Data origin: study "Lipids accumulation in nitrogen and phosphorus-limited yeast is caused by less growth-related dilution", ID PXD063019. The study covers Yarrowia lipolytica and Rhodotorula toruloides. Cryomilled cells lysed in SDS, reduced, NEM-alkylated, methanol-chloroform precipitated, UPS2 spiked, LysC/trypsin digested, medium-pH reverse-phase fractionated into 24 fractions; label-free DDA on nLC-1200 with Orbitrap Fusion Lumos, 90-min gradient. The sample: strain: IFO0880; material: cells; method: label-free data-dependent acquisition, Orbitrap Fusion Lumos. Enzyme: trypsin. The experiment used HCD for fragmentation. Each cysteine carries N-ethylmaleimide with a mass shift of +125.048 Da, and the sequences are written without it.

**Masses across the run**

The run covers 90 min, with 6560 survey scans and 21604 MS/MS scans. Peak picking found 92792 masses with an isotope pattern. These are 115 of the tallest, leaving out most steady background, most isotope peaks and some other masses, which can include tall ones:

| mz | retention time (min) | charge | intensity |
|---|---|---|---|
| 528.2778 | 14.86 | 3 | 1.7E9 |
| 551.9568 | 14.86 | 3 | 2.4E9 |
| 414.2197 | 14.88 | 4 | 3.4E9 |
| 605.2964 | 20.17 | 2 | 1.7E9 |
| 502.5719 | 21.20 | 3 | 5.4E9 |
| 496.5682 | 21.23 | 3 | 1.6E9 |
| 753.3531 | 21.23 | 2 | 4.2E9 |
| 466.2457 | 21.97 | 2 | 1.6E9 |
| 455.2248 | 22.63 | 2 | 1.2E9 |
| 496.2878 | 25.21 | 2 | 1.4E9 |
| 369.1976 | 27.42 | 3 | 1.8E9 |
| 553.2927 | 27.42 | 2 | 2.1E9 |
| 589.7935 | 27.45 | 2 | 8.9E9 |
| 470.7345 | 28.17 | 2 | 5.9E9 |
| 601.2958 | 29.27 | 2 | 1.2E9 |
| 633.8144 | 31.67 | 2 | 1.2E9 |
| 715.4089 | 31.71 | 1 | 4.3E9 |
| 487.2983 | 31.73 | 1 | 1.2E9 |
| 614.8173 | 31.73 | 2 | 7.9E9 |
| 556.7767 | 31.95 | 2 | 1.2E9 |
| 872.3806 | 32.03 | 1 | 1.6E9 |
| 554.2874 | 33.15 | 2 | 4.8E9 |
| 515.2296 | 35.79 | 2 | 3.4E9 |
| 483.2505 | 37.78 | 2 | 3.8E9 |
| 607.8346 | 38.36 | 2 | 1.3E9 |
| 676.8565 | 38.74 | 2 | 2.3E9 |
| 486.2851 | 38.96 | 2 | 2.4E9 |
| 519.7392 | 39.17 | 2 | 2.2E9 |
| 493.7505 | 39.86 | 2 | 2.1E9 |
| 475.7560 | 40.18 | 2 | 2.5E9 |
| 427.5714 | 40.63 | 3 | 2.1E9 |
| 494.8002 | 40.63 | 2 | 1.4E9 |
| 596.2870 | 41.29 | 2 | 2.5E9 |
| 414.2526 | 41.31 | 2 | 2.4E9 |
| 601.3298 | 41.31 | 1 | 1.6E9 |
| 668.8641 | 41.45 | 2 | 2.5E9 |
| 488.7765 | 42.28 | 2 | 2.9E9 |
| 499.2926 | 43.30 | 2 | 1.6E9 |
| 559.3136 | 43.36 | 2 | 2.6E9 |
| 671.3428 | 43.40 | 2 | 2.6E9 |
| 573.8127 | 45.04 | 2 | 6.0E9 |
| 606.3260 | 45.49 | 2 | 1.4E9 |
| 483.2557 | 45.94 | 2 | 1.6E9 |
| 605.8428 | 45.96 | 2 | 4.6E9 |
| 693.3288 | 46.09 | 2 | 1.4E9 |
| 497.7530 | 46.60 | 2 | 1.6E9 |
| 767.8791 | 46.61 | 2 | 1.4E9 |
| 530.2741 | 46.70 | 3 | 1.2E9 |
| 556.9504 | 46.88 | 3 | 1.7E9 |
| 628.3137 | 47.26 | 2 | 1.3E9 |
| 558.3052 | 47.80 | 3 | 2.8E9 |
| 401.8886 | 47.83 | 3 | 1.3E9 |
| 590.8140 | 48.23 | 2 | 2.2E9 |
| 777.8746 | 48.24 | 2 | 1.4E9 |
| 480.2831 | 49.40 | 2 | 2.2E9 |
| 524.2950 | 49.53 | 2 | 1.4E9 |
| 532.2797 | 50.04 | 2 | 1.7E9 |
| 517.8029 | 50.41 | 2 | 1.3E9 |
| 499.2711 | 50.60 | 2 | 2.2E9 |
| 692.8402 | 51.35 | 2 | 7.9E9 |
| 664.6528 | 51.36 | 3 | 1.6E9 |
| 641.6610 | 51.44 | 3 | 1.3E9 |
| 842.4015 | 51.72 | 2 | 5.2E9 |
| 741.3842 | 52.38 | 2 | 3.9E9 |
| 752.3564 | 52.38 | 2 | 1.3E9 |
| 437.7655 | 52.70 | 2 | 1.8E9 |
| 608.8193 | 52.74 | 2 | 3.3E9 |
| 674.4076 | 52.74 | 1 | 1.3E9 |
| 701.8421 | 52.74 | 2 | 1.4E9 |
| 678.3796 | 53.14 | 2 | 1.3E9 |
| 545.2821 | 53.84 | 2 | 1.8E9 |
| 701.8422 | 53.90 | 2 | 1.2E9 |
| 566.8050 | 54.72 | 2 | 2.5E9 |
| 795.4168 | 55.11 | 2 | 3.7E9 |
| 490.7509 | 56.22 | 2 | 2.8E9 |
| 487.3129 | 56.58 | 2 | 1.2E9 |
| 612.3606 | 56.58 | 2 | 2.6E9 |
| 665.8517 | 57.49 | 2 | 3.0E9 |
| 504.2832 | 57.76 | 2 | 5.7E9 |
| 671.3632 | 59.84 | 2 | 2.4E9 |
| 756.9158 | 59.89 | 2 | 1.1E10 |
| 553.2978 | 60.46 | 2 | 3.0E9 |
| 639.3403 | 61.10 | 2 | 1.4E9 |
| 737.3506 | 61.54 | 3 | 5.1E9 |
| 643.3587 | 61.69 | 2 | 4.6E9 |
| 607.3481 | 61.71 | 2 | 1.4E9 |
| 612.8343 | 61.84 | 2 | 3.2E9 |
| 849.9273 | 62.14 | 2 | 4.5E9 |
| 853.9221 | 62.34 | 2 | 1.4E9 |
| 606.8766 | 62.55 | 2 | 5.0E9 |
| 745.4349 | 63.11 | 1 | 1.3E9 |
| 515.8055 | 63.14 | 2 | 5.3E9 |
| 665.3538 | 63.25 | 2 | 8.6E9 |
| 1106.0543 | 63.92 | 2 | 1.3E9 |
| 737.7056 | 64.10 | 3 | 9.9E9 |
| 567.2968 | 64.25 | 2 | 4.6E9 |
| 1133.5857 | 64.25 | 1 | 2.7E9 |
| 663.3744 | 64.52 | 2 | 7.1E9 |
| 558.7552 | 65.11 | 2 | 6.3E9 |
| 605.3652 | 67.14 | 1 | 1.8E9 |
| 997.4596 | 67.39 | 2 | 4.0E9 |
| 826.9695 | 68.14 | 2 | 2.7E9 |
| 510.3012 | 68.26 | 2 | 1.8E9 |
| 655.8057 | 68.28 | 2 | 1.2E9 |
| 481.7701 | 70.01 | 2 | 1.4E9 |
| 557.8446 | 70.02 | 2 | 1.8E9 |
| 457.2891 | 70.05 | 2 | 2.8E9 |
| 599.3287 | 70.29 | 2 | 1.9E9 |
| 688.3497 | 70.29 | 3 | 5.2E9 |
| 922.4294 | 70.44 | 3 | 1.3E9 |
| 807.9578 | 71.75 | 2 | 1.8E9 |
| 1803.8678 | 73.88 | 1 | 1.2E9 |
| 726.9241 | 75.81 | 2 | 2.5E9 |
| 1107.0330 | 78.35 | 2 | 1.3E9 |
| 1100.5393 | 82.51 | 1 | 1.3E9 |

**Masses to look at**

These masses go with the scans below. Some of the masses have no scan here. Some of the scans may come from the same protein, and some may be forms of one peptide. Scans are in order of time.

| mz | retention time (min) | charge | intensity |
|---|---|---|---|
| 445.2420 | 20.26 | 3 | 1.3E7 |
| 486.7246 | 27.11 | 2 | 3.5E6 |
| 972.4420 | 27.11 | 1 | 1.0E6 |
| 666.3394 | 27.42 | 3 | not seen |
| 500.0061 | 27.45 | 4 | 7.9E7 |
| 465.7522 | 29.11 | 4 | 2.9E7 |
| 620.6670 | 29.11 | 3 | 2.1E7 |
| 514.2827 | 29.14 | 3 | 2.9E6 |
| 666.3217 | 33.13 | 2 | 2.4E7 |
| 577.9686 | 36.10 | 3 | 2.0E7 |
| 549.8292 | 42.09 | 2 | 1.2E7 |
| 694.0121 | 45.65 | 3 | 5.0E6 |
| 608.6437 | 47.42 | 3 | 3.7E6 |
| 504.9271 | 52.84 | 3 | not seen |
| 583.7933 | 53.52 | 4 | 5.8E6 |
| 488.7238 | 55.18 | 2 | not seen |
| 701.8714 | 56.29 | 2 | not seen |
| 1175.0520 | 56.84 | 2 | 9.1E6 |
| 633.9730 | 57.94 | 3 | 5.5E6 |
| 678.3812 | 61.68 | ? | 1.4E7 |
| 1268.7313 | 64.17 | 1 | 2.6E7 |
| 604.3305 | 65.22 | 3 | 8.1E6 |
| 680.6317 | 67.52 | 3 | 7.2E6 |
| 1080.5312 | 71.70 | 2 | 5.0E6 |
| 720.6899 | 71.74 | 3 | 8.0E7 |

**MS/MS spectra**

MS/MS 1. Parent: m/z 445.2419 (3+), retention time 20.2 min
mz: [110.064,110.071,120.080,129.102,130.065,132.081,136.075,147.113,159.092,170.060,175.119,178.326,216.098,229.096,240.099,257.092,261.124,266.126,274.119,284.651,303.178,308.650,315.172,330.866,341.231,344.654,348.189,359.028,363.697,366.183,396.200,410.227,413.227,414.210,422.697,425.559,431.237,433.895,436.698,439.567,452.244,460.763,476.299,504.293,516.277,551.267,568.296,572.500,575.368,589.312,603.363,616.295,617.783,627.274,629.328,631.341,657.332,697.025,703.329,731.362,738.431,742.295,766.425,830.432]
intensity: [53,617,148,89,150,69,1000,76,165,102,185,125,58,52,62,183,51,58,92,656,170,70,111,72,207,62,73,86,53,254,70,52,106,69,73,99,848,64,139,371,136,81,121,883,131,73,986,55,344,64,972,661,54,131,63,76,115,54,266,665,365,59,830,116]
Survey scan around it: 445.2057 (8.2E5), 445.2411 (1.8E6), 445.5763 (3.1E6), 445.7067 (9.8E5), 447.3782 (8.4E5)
Leading candidate: RALYVYHQQR (prob. 99%)
Peak assignments:
- 110.071: immonium H
- 136.075: immonium Y
- 175.119: y1
- 266.126: internal HQ
- 284.651: y4^2
- 303.178: y2
- 341.231: b3
- 348.189: internal ALY
- 366.183: y5^2
- 413.227: y3-H2O
- 414.210: y3-NH3
- 431.237: y3
- 439.567: parent-NH3^3
- 452.244: b7^2
- 476.299: a4
- 504.293: b4
- 516.277: b8^2
- 551.267: y4-NH3
- 568.296: y4
- 575.368: a5
- 589.312: y9^2
- 603.363: b5
- 731.362: y5
- 738.431: a6
- 766.425: b6
- 830.432: y6

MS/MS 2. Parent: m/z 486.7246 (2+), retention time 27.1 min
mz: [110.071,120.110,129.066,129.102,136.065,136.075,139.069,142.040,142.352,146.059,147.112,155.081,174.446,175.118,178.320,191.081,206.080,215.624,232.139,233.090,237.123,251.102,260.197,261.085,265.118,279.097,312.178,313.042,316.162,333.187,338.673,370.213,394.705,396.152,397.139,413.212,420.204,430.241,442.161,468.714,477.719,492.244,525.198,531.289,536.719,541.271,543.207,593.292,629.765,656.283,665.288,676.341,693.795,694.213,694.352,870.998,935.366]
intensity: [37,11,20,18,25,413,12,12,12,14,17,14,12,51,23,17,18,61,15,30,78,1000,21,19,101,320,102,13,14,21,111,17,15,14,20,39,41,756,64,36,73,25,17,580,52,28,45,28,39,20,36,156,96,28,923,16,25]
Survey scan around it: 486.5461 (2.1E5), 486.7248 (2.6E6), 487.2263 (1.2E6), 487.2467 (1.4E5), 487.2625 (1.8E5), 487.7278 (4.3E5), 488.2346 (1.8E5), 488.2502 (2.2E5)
Leading candidate: DYYTPTGR (prob. 99%)
Peak assignments:
- 136.075: immonium Y
- 175.118: y1
- 215.624: y4^2
- 232.139: y2
- 237.123: internal YT-CO
- 251.102: a2
- 261.085: b2-H2O
- 265.118: internal YT
- 279.097: b2
- 316.162: y3-NH3
- 333.187: y3
- 338.673: y6-H2O^2
- 413.212: y4-NH3
- 420.204: y7-H2O^2
- 430.241: y4
- 442.161: b3
- 477.719: parent-H2O^2
- 525.198: b4-H2O
- 531.289: y5
- 543.207: b4
- 676.341: y6-H2O
- 694.352: y6

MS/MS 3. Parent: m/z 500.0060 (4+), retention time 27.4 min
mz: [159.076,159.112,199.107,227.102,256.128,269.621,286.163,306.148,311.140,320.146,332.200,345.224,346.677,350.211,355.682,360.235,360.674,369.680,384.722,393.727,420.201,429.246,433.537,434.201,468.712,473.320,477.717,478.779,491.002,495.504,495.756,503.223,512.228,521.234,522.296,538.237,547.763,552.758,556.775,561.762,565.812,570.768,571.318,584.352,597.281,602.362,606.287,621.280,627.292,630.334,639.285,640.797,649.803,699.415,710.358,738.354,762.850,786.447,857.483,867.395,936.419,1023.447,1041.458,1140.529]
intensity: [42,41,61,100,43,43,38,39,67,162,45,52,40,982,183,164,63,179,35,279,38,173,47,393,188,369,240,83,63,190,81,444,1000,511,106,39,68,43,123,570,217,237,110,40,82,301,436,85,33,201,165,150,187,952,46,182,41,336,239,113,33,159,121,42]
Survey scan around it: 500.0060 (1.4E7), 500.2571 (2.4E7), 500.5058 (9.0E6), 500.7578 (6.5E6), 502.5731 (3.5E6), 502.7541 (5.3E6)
Leading candidate: HRDETVESSVASPEIGRK (prob. 99%)
Peak assignments:
- 159.076: internal AS
- 199.107: internal PE-CO
- 227.102: internal PE
- 256.128: internal ASP
- 269.621: b4^2
- 311.140: b5-H2O^2
- 320.146: b5^2
- 350.211: y6^2
- 360.235: y3
- 360.674: b6-H2O^2
- 369.680: b6^2
- 384.722: y7-H2O^2
- 393.727: y7^2
- 429.246: y8^2
- 433.537: b12^3
- 434.201: b7^2
- 468.712: b8-H2O^2
- 473.320: y4
- 477.717: b8^2
- 478.779: y9^2
- 495.504: parent-H2O^4
- 495.756: parent-H2O^4+i
- 512.228: b9-H2O^2
- 521.234: b9^2
- 522.296: y10^2
- 538.237: b4
- 561.762: b10-H2O^2
- 565.812: y11^2
- 570.768: b10^2
- 584.352: y5-H2O
- 597.281: b11-H2O^2
- 602.362: y5
- 606.287: b11^2
- 621.280: b5-H2O
- 630.334: y12^2
- 639.285: b5
- 640.797: b12-H2O^2
- 649.803: b12^2
- 699.415: y6
- 710.358: a6
- 738.354: b6
- 762.850: b14^2
- 786.447: y7
- 857.483: y8
- 867.395: b7
- 936.419: b8-H2O
- 1023.447: b9-H2O
- 1041.458: b9
- 1140.529: b10

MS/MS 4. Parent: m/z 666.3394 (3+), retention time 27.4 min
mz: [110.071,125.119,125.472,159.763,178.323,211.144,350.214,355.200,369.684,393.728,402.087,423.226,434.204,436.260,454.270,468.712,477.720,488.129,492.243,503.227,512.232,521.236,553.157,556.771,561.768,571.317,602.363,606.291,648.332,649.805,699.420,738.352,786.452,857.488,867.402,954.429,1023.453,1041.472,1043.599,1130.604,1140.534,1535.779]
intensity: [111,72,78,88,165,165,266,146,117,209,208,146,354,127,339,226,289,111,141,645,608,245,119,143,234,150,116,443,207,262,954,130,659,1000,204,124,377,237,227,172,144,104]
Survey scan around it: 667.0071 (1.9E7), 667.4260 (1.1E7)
Same neutral mass as scan 3, in a different charge state and at about the same time. The peaks in common include that scan's b11^2, b12^2, y5, y6, y6^2, y7, y7^2 and y8.
Leading candidate: HRDETVESSVASPEIGRK (prob. 90%)
Peak assignments:
- 110.071: immonium H
- 350.214: y6^2
- 355.200: internal VASP
- 369.684: b6^2
- 393.728: y7^2
- 434.204: b7^2
- 468.712: b8-H2O^2
- 477.720: b8^2
- 512.232: b9-H2O^2
- 521.236: b9^2
- 561.768: b10-H2O^2
- 602.363: y5
- 606.291: b11^2
- 649.805: b12^2
- 699.420: y6
- 738.352: b6
- 786.452: y7
- 857.488: y8
- 867.402: b7
- 954.429: b8
- 1023.453: b9-H2O
- 1041.472: b9
- 1043.599: y10
- 1140.534: b10

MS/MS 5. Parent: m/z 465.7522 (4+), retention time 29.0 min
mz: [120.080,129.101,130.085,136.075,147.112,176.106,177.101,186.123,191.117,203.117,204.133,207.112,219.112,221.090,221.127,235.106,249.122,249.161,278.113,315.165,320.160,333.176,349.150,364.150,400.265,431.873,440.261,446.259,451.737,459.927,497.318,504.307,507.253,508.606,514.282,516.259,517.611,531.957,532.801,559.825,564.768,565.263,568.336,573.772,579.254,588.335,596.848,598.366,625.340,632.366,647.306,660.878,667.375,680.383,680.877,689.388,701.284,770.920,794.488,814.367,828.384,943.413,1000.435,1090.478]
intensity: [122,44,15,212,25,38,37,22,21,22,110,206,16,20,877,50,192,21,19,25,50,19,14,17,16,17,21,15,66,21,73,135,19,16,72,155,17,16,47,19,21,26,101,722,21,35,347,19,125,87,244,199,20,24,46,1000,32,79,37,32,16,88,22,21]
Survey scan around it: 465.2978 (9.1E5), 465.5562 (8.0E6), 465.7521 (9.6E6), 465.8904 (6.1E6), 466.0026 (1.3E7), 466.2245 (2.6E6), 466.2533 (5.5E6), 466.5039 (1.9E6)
Leading candidate: TFAYGGAGQGRPVTPPRK (prob. 90%); alternatively AFTYGGAGQGRPVTPPRK (prob. 5%)
The fragments do not clearly separate these candidates.
Peak assignments for the first candidate:
- 120.080: immonium F
- 129.101: y1-H2O
- 130.085: y1-NH3
- 136.075: immonium Y
- 147.112: y1
- 191.117: internal FA-CO
- 207.112: internal AY-CO
- 219.112: internal FA
- 221.090: internal YG
- 221.127: a2
- 235.106: internal AY
- 249.122: b2
- 249.161: y4^2
- 278.113: internal YGG
- 320.160: b3
- 349.150: internal AYGG
- 400.265: y3
- 459.927: y14^3
- 497.318: y4
- 504.307: y9^2
- 514.282: y15^3
- 559.825: y10-NH3^2
- 568.336: y10^2
- 573.772: b12-NH3^2
- 579.254: b6-H2O
- 588.335: y11-NH3^2
- 596.848: y11^2
- 598.366: y5
- 632.366: y12^2
- 660.878: y13^2
- 680.383: y14-H2O^2
- 680.877: y14-NH3^2
- 689.388: y14^2
- 770.920: y15^2
- 794.488: y7

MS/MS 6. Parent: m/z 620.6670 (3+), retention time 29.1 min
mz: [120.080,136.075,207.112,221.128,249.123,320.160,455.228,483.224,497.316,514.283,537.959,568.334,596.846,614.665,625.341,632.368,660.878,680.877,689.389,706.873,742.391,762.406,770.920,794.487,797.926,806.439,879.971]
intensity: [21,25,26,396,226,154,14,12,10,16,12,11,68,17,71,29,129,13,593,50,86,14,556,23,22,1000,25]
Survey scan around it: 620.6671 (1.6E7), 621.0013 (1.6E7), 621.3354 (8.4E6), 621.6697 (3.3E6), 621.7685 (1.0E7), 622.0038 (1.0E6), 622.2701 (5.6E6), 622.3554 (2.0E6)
The same neutral mass as scan 5, in a different charge state and at about the same time. Recurring here: that scan's y7, y10^2, y11^2, y12^2, y13^2, y14^2, y15^2 and y15^3.
Leading candidate: TFAYGGAGQGRPVTPPRK (prob. 99%)
Peak assignments:
- 120.080: immonium F
- 136.075: immonium Y
- 221.128: a2
- 249.123: b2
- 320.160: b3
- 455.228: a4
- 483.224: b4
- 497.316: y4
- 514.283: y15^3
- 537.959: y16^3
- 568.334: y10^2
- 596.846: y11^2
- 614.665: parent-H2O^3
- 632.368: y12^2
- 660.878: y13^2
- 680.877: y14-NH3^2
- 689.389: y14^2
- 762.406: y15-NH3^2
- 770.920: y15^2
- 794.487: y7
- 797.926: y16-NH3^2
- 806.439: y16^2
- 879.971: y17^2

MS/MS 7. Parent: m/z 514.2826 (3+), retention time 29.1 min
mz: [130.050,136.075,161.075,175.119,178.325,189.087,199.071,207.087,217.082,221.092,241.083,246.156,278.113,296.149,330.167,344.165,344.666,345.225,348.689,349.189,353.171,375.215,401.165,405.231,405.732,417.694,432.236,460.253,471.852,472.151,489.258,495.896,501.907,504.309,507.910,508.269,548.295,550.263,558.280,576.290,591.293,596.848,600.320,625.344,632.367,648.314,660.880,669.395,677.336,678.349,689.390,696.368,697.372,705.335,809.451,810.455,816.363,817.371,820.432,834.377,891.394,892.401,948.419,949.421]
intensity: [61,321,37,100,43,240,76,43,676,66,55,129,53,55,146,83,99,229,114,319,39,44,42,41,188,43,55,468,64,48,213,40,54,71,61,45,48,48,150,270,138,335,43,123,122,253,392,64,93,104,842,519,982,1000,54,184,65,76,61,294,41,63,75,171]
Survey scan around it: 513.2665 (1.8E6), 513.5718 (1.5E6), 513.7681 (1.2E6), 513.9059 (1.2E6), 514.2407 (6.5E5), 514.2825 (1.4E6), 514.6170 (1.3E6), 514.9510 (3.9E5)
Relative to scan 6, the neutral mass is about 319.15 Da lighter. Shared peaks include that scan's y11^2, y12^2, y13^2 and y14^2.
Leading candidate: YGGAGQGRPVTPPRK (prob. 85%)
Peak assignments:
- 136.075: immonium Y
- 221.092: b2
- 278.113: b3
- 504.309: y9^2
- 596.848: y11^2
- 632.367: y12^2
- 660.880: y13^2
- 689.390: y14^2

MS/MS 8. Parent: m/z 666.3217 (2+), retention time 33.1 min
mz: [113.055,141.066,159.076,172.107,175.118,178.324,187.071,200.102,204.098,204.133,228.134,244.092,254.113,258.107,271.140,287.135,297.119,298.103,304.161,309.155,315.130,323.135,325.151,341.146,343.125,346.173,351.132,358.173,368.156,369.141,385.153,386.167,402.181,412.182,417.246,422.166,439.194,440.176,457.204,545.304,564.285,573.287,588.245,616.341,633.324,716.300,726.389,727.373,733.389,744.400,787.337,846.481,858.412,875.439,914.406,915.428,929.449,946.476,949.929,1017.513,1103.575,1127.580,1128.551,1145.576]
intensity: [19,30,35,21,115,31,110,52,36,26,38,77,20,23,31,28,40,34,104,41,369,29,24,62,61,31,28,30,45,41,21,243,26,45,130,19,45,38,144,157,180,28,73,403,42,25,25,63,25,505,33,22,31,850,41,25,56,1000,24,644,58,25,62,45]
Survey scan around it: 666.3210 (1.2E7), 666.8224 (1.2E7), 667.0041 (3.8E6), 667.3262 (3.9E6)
Leading candidate: ADQAAMQAQLER (prob. 99%)
Peak assignments:
- 159.076: a2
- 172.107: internal QA-CO
- 175.118: y1
- 187.071: b2
- 200.102: internal QA
- 244.092: internal DQ
- 271.140: internal QAA
- 287.135: a3
- 297.119: b3-H2O
- 298.103: b3-NH3
- 304.161: y2
- 315.130: b3
- 358.173: a4
- 368.156: b4-H2O
- 369.141: b4-NH3
- 386.167: b4
- 402.181: internal QAAM
- 417.246: y3
- 439.194: b5-H2O
- 440.176: b5-NH3
- 457.204: b5
- 545.304: y4
- 564.285: y10-H2O^2
- 573.287: y10^2
- 588.245: b6
- 616.341: y5
- 716.300: b7
- 726.389: y6-H2O
- 727.373: y6-NH3
- 744.400: y6
- 787.337: b8
- 858.412: y7-NH3
- 875.439: y7
- 929.449: y8-NH3
- 946.476: y8
- 1017.513: y9
- 1128.551: y10-NH3
- 1145.576: y10

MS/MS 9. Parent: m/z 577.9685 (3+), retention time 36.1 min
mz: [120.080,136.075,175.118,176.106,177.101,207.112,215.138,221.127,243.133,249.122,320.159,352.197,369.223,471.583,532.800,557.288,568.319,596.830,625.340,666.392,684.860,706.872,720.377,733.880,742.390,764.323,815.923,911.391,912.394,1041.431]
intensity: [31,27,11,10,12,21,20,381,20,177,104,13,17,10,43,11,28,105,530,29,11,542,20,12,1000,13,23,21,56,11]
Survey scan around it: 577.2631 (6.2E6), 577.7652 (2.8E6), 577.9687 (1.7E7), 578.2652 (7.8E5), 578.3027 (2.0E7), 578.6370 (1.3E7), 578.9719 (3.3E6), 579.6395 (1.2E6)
Against scan 6, this peptide measures about 128.10 Da lighter. Recurring here: scan 6's b2 and b3. Moved by the same mass, divided by the ion's charge: that scan's y4 to 369.223 (y3 here), y7 to 666.392 (y6 here), y11^2 to 532.800 (y10^2 here), y12^2 to 568.319 (y11^2 here), y13^2 to 596.830 (y12^2 here).
Leading candidate: TFAYGGAGQGRPVTPPR (prob. 99%)
Peak assignments:
- 120.080: immonium F
- 136.075: immonium Y
- 175.118: y1
- 221.127: a2
- 249.122: b2
- 320.159: b3
- 352.197: y3-NH3
- 369.223: y3
- 471.583: y14^3
- 532.800: y10^2
- 568.319: y11^2
- 596.830: y12^2
- 625.340: y13^2
- 666.392: y6
- 706.872: y14^2
- 733.880: y15-NH3^2
- 742.390: y15^2
- 815.923: y16^2

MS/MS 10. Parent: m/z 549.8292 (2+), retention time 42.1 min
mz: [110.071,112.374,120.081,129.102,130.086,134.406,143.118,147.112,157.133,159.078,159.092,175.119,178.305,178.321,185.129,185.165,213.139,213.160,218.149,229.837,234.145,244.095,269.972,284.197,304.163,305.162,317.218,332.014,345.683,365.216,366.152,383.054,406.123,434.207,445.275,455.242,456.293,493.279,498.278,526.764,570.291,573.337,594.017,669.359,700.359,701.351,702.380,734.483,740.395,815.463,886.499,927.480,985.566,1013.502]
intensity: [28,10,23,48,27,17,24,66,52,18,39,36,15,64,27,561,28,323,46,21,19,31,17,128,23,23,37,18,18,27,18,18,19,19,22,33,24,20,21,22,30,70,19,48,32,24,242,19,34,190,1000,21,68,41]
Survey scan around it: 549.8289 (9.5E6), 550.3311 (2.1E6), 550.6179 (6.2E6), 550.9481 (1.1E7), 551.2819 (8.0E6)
Leading candidate: LVALEQQVAK (prob. 99%)
Peak assignments:
- 129.102: y1-H2O
- 130.086: y1-NH3
- 147.112: y1
- 157.133: internal AL-CO
- 185.129: internal AL
- 185.165: a2
- 213.160: b2
- 218.149: y2
- 284.197: b3
- 317.218: y3
- 445.275: y4
- 493.279: y9^2
- 573.337: y5
- 702.380: y6
- 815.463: y7
- 886.499: y8
- 985.566: y9

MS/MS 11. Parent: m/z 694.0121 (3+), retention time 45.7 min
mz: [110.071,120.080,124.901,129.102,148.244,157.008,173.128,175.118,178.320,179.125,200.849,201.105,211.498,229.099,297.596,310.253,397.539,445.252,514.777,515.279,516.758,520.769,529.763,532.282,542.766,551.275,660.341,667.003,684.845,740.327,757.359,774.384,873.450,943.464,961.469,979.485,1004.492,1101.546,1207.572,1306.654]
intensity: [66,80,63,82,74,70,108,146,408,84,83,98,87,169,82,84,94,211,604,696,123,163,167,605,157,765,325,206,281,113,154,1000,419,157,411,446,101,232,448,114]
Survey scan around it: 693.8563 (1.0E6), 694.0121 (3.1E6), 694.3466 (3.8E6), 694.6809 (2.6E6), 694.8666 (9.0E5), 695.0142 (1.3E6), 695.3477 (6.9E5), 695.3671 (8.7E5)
Leading candidate: SLNLHEPSTPMVNQSAAQR (prob. 90%)
Peak assignments:
- 110.071: immonium H
- 173.128: a2
- 175.118: y1
- 201.105: internal PM-CO
- 229.099: internal PM
- 445.252: y4
- 529.763: b10-H2O^2
- 532.282: y5
- 542.766: y10-NH3^2
- 551.275: y10^2
- 660.341: y6
- 757.359: y7-NH3
- 774.384: y7
- 873.450: y8
- 961.469: b9-H2O
- 979.485: b9
- 1004.492: y9
- 1101.546: y10
- 1207.572: b11
- 1306.654: b12

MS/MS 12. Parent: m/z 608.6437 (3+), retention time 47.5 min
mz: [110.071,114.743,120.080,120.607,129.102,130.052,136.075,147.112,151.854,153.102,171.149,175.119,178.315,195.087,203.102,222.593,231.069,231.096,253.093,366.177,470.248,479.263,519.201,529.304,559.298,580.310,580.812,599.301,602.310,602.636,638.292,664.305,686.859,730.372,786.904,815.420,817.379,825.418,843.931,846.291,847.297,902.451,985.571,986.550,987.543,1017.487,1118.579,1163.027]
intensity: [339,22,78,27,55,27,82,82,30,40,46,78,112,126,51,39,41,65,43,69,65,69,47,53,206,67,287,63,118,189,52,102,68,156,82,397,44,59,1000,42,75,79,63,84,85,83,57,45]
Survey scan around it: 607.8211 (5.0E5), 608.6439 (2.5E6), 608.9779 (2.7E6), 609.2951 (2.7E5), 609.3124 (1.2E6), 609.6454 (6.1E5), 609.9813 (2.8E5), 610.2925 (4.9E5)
Leading candidate: HGGLSPDLQSMEQIRR (prob. 90%)
Peak assignments:
- 110.071: immonium H
- 175.119: y1
- 195.087: b2
- 580.812: y9^2
- 602.636: parent-H2O^3
- 664.305: b7
- 686.859: y11^2
- 730.372: y12^2
- 786.904: y13^2
- 815.420: y14^2
- 843.931: y15^2
- 902.451: y7-NH3

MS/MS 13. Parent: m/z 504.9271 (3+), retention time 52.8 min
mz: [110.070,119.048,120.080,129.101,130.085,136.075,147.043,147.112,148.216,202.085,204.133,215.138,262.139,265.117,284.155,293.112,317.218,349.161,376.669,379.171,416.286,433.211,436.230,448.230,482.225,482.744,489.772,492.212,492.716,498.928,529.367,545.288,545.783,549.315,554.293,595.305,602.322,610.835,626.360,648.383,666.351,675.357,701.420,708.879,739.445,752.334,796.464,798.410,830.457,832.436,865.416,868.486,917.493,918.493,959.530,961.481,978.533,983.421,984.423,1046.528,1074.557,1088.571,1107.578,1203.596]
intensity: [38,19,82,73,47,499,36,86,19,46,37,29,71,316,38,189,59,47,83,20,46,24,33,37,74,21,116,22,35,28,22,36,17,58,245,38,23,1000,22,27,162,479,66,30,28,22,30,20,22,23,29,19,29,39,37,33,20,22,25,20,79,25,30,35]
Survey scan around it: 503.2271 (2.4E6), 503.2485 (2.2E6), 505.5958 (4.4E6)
Leading candidate: YEIENRLLGYDK (prob. 99%)
Peak assignments:
- 129.101: y1-H2O
- 130.085: y1-NH3
- 136.075: immonium Y
- 147.112: y1
- 262.139: y2
- 265.117: a2
- 293.112: b2
- 482.225: y4
- 489.772: y8^2
- 498.928: parent-H2O^3
- 545.288: y9-H2O^2
- 545.783: y9-NH3^2
- 554.293: y9^2
- 595.305: y5
- 602.322: y10-NH3^2
- 610.835: y10^2
- 666.351: y11-H2O^2
- 675.357: y11^2
- 978.533: y8
- 1088.571: b9
- 1107.578: y9

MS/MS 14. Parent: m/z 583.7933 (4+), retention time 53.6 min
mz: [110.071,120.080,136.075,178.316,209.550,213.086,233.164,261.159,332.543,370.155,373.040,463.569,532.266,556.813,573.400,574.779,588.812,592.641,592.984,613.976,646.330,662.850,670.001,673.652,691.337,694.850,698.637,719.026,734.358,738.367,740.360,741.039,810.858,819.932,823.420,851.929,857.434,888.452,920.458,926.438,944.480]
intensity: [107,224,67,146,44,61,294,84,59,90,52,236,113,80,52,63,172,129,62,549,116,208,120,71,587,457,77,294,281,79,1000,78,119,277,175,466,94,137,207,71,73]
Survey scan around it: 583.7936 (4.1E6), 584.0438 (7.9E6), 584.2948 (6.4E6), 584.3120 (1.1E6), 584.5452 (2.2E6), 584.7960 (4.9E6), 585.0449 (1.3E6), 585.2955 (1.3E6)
Leading candidate: IFTMHGGLSPDLQSM(ox)EQIRR (prob. 99%)
Peak assignments:
- 110.071: immonium H
- 120.080: immonium F
- 213.086: internal PD
- 233.164: a2
- 261.159: b2
- 370.155: internal TMH
- 463.569: y11^3
- 532.266: y8^2
- 556.813: y9-CH4SO^2
- 588.812: y9^2
- 613.976: y16^3
- 646.330: y10^2
- 662.850: y11-CH4SO^2
- 691.337: y18^3
- 694.850: y11^2
- 738.367: y12^2
- 740.360: y19^3
- 819.932: y15-CH4SO^2
- 823.420: y14^2
- 851.929: y15^2
- 857.434: b8
- 920.458: y16^2

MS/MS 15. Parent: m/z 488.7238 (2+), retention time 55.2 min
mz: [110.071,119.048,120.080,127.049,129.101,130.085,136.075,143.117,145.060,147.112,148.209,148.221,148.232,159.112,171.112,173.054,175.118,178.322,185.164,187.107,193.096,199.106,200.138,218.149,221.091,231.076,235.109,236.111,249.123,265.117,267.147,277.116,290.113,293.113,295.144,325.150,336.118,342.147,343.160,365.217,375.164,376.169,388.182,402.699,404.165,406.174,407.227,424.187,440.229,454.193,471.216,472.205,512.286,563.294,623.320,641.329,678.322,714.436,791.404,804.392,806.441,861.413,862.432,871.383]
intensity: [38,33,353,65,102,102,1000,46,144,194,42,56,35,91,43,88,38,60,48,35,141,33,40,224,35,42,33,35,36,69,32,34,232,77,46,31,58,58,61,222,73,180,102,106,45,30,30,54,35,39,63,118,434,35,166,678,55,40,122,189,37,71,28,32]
Leading candidate: DGYEFFAK (prob. 99%)
Peak assignments:
- 120.080: immonium F
- 129.101: y1-H2O
- 130.085: y1-NH3
- 136.075: immonium Y
- 145.060: a2
- 147.112: y1
- 173.054: b2
- 193.096: internal GY-CO
- 200.138: y2-H2O
- 218.149: y2
- 221.091: internal GY
- 249.123: internal EF-CO
- 265.117: internal YE-CO
- 267.147: internal FF-CO
- 277.116: internal EF
- 293.113: internal YE
- 295.144: internal FF
- 336.118: b3
- 365.217: y3
- 402.699: y6^2
- 406.174: internal EFF-H2O
- 424.187: internal EFF
- 512.286: y4
- 623.320: y5-H2O
- 641.329: y5
- 804.392: y6
- 861.413: y7

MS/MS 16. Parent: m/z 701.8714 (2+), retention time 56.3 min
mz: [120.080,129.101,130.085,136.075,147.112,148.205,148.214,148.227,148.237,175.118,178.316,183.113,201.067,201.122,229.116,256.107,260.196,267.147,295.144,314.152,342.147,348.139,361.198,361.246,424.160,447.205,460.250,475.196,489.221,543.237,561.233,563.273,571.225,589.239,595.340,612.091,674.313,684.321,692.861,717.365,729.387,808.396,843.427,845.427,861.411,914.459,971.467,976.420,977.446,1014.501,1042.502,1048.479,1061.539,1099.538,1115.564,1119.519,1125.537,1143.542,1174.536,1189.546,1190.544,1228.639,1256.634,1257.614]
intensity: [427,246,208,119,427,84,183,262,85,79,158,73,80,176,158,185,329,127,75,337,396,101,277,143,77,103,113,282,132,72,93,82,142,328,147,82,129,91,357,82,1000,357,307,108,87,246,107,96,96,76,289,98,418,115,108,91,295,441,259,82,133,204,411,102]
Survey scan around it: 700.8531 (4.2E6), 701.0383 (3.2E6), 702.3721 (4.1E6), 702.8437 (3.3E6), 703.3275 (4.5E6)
Leading candidate: FFIREDYATLK (prob. 90%)
Peak assignments:
- 120.080: immonium F
- 129.101: y1-H2O
- 130.085: y1-NH3
- 136.075: immonium Y
- 147.112: y1
- 260.196: y2
- 267.147: a2
- 295.144: b2
- 361.246: y3
- 563.273: b9-H2O^2
- 595.340: y5
- 692.861: parent-H2O^2
- 808.396: b6
- 971.467: b7
- 1014.501: a8
- 1042.502: b8
- 1125.537: b9-H2O
- 1143.542: b9
- 1228.639: a10
- 1256.634: b10

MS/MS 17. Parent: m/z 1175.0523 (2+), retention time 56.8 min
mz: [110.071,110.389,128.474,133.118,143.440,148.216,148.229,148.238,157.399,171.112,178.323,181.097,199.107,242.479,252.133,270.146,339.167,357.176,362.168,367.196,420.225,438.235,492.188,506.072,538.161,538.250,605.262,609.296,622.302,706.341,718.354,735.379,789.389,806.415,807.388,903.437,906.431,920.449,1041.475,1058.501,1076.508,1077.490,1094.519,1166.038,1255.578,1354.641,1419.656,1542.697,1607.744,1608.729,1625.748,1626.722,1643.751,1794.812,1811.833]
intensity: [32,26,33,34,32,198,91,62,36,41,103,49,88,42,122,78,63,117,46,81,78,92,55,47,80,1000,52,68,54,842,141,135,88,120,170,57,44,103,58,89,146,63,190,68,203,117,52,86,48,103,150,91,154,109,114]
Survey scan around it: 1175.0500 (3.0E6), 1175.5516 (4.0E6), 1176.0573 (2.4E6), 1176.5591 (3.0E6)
Leading candidate: QQHDLLANSSPYTSTPAPTASY (prob. 90%)
Peak assignments:
- 110.071: immonium H
- 171.112: internal TP-CO
- 181.097: internal TP-H2O
- 199.107: internal TP
- 252.133: internal TPA-H2O
- 270.146: internal TPA
- 357.176: internal STPA
- 362.168: internal PYT
- 367.196: internal TPAP
- 438.235: internal PAPTA
- 492.188: b4-NH3
- 538.250: y5
- 605.262: b5-NH3
- 609.296: y6
- 622.302: b5
- 706.341: y7
- 718.354: b6-NH3
- 735.379: b6
- 789.389: b7-NH3
- 806.415: b7
- 807.388: y8
- 903.437: b8-NH3
- 906.431: b17^2
- 920.449: b8
- 1076.508: b10-H2O
- 1077.490: b10-NH3
- 1094.519: b10
- 1166.038: parent-H2O^2
- 1255.578: y12
- 1354.641: b12
- 1542.697: b14
- 1625.748: b15-H2O
- 1626.722: b15-NH3
- 1643.751: b15
- 1794.812: b17-NH3
- 1811.833: b17

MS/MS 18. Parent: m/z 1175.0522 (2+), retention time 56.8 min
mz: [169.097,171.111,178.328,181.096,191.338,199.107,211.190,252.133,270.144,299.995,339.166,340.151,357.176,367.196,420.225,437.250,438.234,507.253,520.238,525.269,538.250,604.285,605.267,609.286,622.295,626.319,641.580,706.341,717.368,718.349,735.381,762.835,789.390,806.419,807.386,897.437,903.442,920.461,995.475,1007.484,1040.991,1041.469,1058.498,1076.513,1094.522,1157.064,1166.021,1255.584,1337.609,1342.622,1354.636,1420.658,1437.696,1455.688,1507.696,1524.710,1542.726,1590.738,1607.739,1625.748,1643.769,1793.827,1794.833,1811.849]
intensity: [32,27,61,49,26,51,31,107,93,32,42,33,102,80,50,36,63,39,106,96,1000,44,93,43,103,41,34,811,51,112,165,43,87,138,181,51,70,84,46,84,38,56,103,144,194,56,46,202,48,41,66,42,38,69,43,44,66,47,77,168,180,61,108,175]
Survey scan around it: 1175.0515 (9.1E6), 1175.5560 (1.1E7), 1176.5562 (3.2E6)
Same precursor as scan 17 and at about the same time. The peaks in common include that scan's b14, b15, b17, y5, y6, y7, y8 and y12.
Leading candidate: QQHDLLANSSPYTSTPAPTASY (prob. 99%)
Peak assignments:
- 169.097: internal PA
- 171.111: internal TP-CO
- 181.096: internal TP-H2O
- 199.107: internal TP
- 252.133: internal TPA-H2O
- 270.144: internal TPA
- 340.151: y3
- 357.176: internal STPA
- 367.196: internal TPAP
- 438.234: internal PAPTA
- 520.238: y5-H2O
- 525.269: internal PAPTAS
- 538.250: y5
- 604.285: b5-H2O
- 605.267: b5-NH3
- 609.286: y6
- 622.295: b5
- 706.341: y7
- 717.368: b6-H2O
- 718.349: b6-NH3
- 735.381: b6
- 789.390: b7-NH3
- 806.419: b7
- 807.386: y8
- 897.437: b17-H2O^2
- 903.442: b8-NH3
- 920.461: b8
- 995.475: y10
- 1007.484: b9
- 1040.991: b20^2
- 1076.513: b10-H2O
- 1094.522: b10
- 1255.584: y12
- 1337.609: b12-NH3
- 1342.622: y13
- 1354.636: b12
- 1437.696: b13-H2O
- 1455.688: b13
- 1524.710: b14-H2O
- 1542.726: b14
- 1625.748: b15-H2O
- 1643.769: b15
- 1793.827: b17-H2O
- 1794.833: b17-NH3
- 1811.849: b17

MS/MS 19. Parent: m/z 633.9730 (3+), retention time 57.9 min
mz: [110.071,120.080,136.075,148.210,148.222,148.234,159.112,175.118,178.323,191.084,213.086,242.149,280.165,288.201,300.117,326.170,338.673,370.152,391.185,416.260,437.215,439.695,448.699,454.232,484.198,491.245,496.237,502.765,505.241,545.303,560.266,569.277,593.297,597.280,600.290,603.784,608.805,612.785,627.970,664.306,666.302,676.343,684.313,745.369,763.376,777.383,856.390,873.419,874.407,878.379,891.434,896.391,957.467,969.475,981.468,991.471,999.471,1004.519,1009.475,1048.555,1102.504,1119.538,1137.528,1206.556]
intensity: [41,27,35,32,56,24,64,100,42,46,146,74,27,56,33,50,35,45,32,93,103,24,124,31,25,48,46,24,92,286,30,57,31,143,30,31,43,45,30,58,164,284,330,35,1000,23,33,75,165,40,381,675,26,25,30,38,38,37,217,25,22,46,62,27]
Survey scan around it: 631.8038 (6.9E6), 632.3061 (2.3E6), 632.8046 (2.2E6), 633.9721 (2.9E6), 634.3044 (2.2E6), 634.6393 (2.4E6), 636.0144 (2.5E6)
Leading candidate: TMHGGLSPDLQSMEQIR (prob. 99%)
Peak assignments:
- 110.071: immonium H
- 175.118: y1
- 213.086: internal PD
- 242.149: internal LQ
- 288.201: y2
- 300.117: internal SPD
- 326.170: internal PDL
- 338.673: y5^2
- 370.152: b3
- 391.185: b8^2
- 416.260: y3
- 437.215: y7-H2O^2
- 439.695: b9-H2O^2
- 448.699: b9^2
- 454.232: internal PDLQ
- 484.198: b5
- 496.237: b10-H2O^2
- 502.765: y8^2
- 505.241: b10^2
- 545.303: y4
- 569.277: b11^2
- 597.280: b6
- 600.290: y10-NH3^2
- 603.784: b12-H2O^2
- 608.805: y10^2
- 612.785: b12^2
- 627.970: parent-H2O^3
- 666.302: b7-H2O
- 676.343: y5
- 684.313: b7
- 745.369: y6-H2O
- 763.376: y6
- 873.419: y7-H2O
- 874.407: y7-NH3
- 878.379: b9-H2O
- 891.434: y7
- 896.391: b9
- 991.471: b10-H2O
- 1004.519: y8
- 1009.475: b10
- 1102.504: y9-NH3
- 1119.538: y9
- 1137.528: b11
- 1206.556: b12-H2O

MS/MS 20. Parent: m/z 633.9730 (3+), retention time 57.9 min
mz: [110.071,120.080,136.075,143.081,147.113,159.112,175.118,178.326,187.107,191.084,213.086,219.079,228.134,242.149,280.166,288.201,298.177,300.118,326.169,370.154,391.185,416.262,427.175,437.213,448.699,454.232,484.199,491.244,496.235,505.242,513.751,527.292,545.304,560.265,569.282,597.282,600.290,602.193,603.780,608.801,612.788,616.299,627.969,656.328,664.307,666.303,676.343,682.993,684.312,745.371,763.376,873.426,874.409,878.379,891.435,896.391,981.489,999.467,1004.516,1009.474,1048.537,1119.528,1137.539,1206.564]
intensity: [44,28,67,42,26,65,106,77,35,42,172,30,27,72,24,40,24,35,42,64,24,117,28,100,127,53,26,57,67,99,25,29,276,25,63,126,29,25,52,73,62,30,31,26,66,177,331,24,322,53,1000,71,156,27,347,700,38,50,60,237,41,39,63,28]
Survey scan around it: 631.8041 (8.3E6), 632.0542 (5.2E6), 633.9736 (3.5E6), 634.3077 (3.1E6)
The same precursor as scan 19 and at about the same time. The peaks in common include that scan's y2, y3, y4, y5, y6, y7, y8 and y10^2.
Leading candidate: TMHGGLSPDLQSMEQIR (prob. 99%)
Peak assignments:
- 110.071: immonium H
- 175.118: y1
- 191.084: internal SM-CO
- 213.086: internal PD
- 219.079: internal SM
- 228.134: internal GGL
- 242.149: internal LQ
- 280.166: internal LSP-H2O
- 288.201: y2
- 298.177: internal LSP
- 300.118: internal SPD
- 326.169: internal PDL
- 370.154: b3
- 391.185: b8^2
- 416.262: y3
- 427.175: b4
- 437.213: y7-H2O^2
- 448.699: b9^2
- 454.232: internal PDLQ
- 484.199: b5
- 496.235: b10-H2O^2
- 505.242: b10^2
- 527.292: y4-H2O
- 545.304: y4
- 560.265: b11-H2O^2
- 569.282: a6
- 597.282: b6
- 600.290: y10-NH3^2
- 603.780: b12-H2O^2
- 608.801: y10^2
- 612.788: b12^2
- 627.969: parent-H2O^3
- 666.303: b7-H2O
- 676.343: y5
- 684.312: b7
- 745.371: y6-H2O
- 763.376: y6
- 873.426: y7-H2O
- 874.409: y7-NH3
- 878.379: b9-H2O
- 891.435: y7
- 896.391: b9
- 1004.516: y8
- 1009.474: b10
- 1137.539: b11
- 1206.564: b12-H2O

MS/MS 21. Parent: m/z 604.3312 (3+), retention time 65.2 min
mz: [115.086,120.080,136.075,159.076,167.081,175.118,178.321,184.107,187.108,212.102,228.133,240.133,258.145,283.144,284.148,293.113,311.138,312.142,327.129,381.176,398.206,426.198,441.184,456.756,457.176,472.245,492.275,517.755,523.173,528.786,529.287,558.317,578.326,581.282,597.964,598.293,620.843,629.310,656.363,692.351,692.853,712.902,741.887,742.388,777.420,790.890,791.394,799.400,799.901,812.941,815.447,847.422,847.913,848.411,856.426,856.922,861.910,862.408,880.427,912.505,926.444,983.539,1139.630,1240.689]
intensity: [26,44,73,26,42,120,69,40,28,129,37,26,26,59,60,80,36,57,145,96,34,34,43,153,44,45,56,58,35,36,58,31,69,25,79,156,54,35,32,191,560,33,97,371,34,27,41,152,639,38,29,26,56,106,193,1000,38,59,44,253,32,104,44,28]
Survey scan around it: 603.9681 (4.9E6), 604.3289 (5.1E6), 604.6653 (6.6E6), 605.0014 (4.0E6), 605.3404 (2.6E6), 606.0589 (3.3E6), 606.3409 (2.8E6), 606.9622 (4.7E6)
Leading candidate: VSAELATGVAPGSIFVHR (prob. 99%)
Peak assignments:
- 120.080: immonium F
- 175.118: y1
- 187.108: b2
- 240.133: b3-H2O
- 258.145: b3
- 456.756: y8^2
- 492.275: y9^2
- 558.317: y4
- 620.843: y12^2
- 656.363: y13^2
- 712.902: y14^2
- 777.420: y15^2
- 812.941: y16^2
- 815.447: y7
- 912.505: y8
- 983.539: y9
- 1139.630: y11
- 1240.689: y12

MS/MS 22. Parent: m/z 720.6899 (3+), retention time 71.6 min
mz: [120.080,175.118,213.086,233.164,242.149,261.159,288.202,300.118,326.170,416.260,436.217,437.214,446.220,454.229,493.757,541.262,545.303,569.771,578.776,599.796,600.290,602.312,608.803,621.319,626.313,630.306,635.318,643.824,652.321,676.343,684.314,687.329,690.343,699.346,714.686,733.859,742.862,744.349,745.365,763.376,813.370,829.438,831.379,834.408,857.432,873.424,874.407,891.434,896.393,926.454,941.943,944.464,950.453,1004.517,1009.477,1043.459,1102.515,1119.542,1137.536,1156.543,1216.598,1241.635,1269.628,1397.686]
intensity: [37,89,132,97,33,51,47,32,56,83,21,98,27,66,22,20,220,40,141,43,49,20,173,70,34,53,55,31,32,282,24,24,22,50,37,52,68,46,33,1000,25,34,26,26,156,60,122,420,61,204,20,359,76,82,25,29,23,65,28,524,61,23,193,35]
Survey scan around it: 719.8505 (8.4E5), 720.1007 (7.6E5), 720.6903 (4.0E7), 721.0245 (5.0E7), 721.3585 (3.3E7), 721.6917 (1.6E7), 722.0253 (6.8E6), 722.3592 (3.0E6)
Against scan 19, this peptide measures about 260.15 Da heavier. The peaks in common include that scan's y3, y4, y5, y6, y7, y8, y9 and y10^2. Moved by the same mass: that scan's b3 to 630.306 (b5 here), b5 to 744.349 (b7 here), b6 to 857.432 (b8 here), b7 to 944.464 (b9 here), b9 to 1156.543 (b11 here).
Leading candidate: IFTMHGGLSPDLQSMEQIR (prob. 99%)
Peak assignments:
- 120.080: immonium F
- 175.118: y1
- 213.086: internal PD
- 233.164: a2
- 242.149: internal LQ
- 261.159: b2
- 288.202: y2
- 300.118: internal SPD
- 326.170: internal PDL
- 416.260: y3
- 437.214: y7-H2O^2
- 446.220: y7^2
- 454.229: internal PDLQ
- 493.757: y8-H2O^2
- 541.262: internal PDLQS
- 545.303: y4
- 569.771: b11-H2O^2
- 578.776: b11^2
- 599.796: y10-H2O^2
- 600.290: y10-NH3^2
- 602.312: a5
- 608.803: y10^2
- 626.313: b12-H2O^2
- 630.306: b5
- 635.318: b12^2
- 652.321: y11^2
- 676.343: y5
- 687.329: b6
- 690.343: b13-H2O^2
- 699.346: b13^2
- 714.686: parent-H2O^3
- 733.859: b14-H2O^2
- 742.862: b14^2
- 744.349: b7
- 745.365: y6-H2O
- 763.376: y6
- 829.438: a8
- 834.408: y15^2
- 857.432: b8
- 873.424: y7-H2O
- 874.407: y7-NH3
- 891.434: y7
- 926.454: b9-H2O
- 941.943: y17-NH3^2
- 944.464: b9
- 950.453: y17^2
- 1004.517: y8
- 1102.515: y9-NH3
- 1119.542: y9
- 1156.543: b11
- 1216.598: y10
- 1241.635: a12
- 1269.628: b12
- 1397.686: b13

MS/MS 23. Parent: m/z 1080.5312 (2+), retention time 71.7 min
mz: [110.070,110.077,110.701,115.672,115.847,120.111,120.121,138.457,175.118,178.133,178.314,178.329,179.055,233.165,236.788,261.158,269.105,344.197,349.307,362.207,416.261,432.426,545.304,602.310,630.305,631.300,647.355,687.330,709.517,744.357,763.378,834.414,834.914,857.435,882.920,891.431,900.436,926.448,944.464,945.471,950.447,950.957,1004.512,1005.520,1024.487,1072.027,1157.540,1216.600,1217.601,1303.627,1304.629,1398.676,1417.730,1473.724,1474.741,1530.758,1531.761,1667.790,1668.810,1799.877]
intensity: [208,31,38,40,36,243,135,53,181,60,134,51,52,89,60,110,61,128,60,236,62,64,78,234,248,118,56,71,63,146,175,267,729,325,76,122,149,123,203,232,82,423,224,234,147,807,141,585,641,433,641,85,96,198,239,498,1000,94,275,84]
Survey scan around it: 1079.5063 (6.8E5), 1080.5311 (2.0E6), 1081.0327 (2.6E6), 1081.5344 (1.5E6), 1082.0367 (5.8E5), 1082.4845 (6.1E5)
The same neutral mass as scan 22, in a different charge state and at about the same time. Recurring here: scan 22's y3, y4, y6, y7, y8, y10, y15^2 and y17^2.
Leading candidate: IFTMHGGLSPDLQSMEQIR (prob. 99%)
Peak assignments:
- 110.070: immonium H
- 175.118: y1
- 233.165: a2
- 261.158: b2
- 269.105: internal MH
- 344.197: b3-H2O
- 362.207: b3
- 416.261: y3
- 545.304: y4
- 602.310: a5
- 630.305: b5
- 687.330: b6
- 744.357: b7
- 763.378: y6
- 834.414: y15^2
- 857.435: b8
- 891.431: y7
- 926.448: b9-H2O
- 944.464: b9
- 945.471: b9+i
- 950.447: y17^2
- 1004.512: y8
- 1005.520: y8+i
- 1072.027: parent-NH3^2
- 1216.600: y10
- 1217.601: y10+i
- 1303.627: y11
- 1304.629: y11+i
- 1473.724: y13
- 1530.758: y14
- 1667.790: y15

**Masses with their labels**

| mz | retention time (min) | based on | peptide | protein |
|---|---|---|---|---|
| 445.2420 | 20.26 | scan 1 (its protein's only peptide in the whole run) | RALYVYHQQR | DNA replication complex GINS protein PSF1 (A0A0K3CA26) (rests on one peptide) |
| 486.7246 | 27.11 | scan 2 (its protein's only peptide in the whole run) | DYYTPTGR | BY PROTMAP: gi|647395769|emb|CDR37454.1| RHTO0S02e15082g1_1 [Rhodosporidium toruloides] (A0A0K3CDG7) (rests on one peptide) |
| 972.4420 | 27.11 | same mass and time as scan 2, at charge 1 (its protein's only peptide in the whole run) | DYYTPTGR | BY PROTMAP: gi|647395769|emb|CDR37454.1| RHTO0S02e15082g1_1 [Rhodosporidium toruloides] (A0A0K3CDG7) (rests on one peptide) |
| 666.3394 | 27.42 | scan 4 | HRDETVESSVASPEIGRK | FGENESH: predicted gene_16.127 protein (A0A0K3CRV6) |
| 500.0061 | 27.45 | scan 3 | HRDETVESSVASPEIGRK | FGENESH: predicted gene_16.127 protein (A0A0K3CRV6) |
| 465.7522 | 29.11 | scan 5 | TFAYGGAGQGRPVTPPRK | Serine/threonine-protein phosphatase (A0A061BFT5) |
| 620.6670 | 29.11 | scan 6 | TFAYGGAGQGRPVTPPRK | Serine/threonine-protein phosphatase (A0A061BFT5) |
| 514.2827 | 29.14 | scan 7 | YGGAGQGRPVTPPRK | Serine/threonine-protein phosphatase (A0A061BFT5) |
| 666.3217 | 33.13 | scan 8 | ADQAAMQAQLER | FGENESH: predicted gene_16.127 protein (A0A0K3CRV6) |
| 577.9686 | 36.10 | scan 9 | TFAYGGAGQGRPVTPPR | Serine/threonine-protein phosphatase (A0A061BFT5) |
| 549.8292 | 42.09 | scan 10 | LVALEQQVAK | FGENESH: predicted gene_16.127 protein (A0A0K3CRV6) |
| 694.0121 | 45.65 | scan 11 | SLNLHEPSTPMVNQSAAQR | FGENESH: predicted gene_16.127 protein (A0A0K3CRV6) |
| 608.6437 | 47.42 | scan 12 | HGGLSPDLQSMEQIRR | Serine/threonine-protein phosphatase (A0A061BFT5) |
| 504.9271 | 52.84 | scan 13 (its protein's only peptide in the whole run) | YEIENRLLGYDK | Uncharacterized protein (A0A0K3CJQ8) (rests on one peptide) |
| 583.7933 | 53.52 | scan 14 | IFTMHGGLSPDLQSM(ox)EQIRR | Serine/threonine-protein phosphatase (A0A061BFT5) |
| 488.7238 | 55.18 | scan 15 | DGYEFFAK | Serine/threonine-protein phosphatase (A0A061BFT5) |
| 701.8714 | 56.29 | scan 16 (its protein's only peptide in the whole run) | FFIREDYATLK | RHTO0S27e01904g1_1 (A0A061BHU6) (rests on one peptide) |
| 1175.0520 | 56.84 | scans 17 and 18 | QQHDLLANSSPYTSTPAPTASY | FGENESH: predicted gene_16.127 protein (A0A0K3CRV6) |
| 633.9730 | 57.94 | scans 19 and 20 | TMHGGLSPDLQSMEQIR | Serine/threonine-protein phosphatase (A0A061BFT5) |
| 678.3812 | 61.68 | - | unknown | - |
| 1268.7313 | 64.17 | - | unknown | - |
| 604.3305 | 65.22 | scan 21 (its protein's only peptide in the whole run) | VSAELATGVAPGSIFVHR | Carbonic anhydrase (A0A0K3C9H9) (rests on one peptide) |
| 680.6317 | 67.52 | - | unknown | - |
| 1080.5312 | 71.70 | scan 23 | IFTMHGGLSPDLQSMEQIR | Serine/threonine-protein phosphatase (A0A061BFT5) |
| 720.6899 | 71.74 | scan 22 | IFTMHGGLSPDLQSMEQIR | Serine/threonine-protein phosphatase (A0A061BFT5) |

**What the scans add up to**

- Scans 3, 4, 8, 10, 11, 17 and 18: 5 peptides of FGENESH: predicted gene_16.127 protein (FGENESH: predicted gene_16.127, A0A0K3CRV6). These scans cover residues 67-88, 284-301, 346-364, 1240-1251 and 1340-1349 of its 1482 residues.
- Scans 5, 6, 7, 9, 12, 14, 15, 19, 20, 22 and 23: 8 peptides of Serine/threonine-protein phosphatase (AAT19DRAFT_11453, A0A061BFT5). These scans cover residues 170-189, 254-261 and 305-322 of its 328 residues.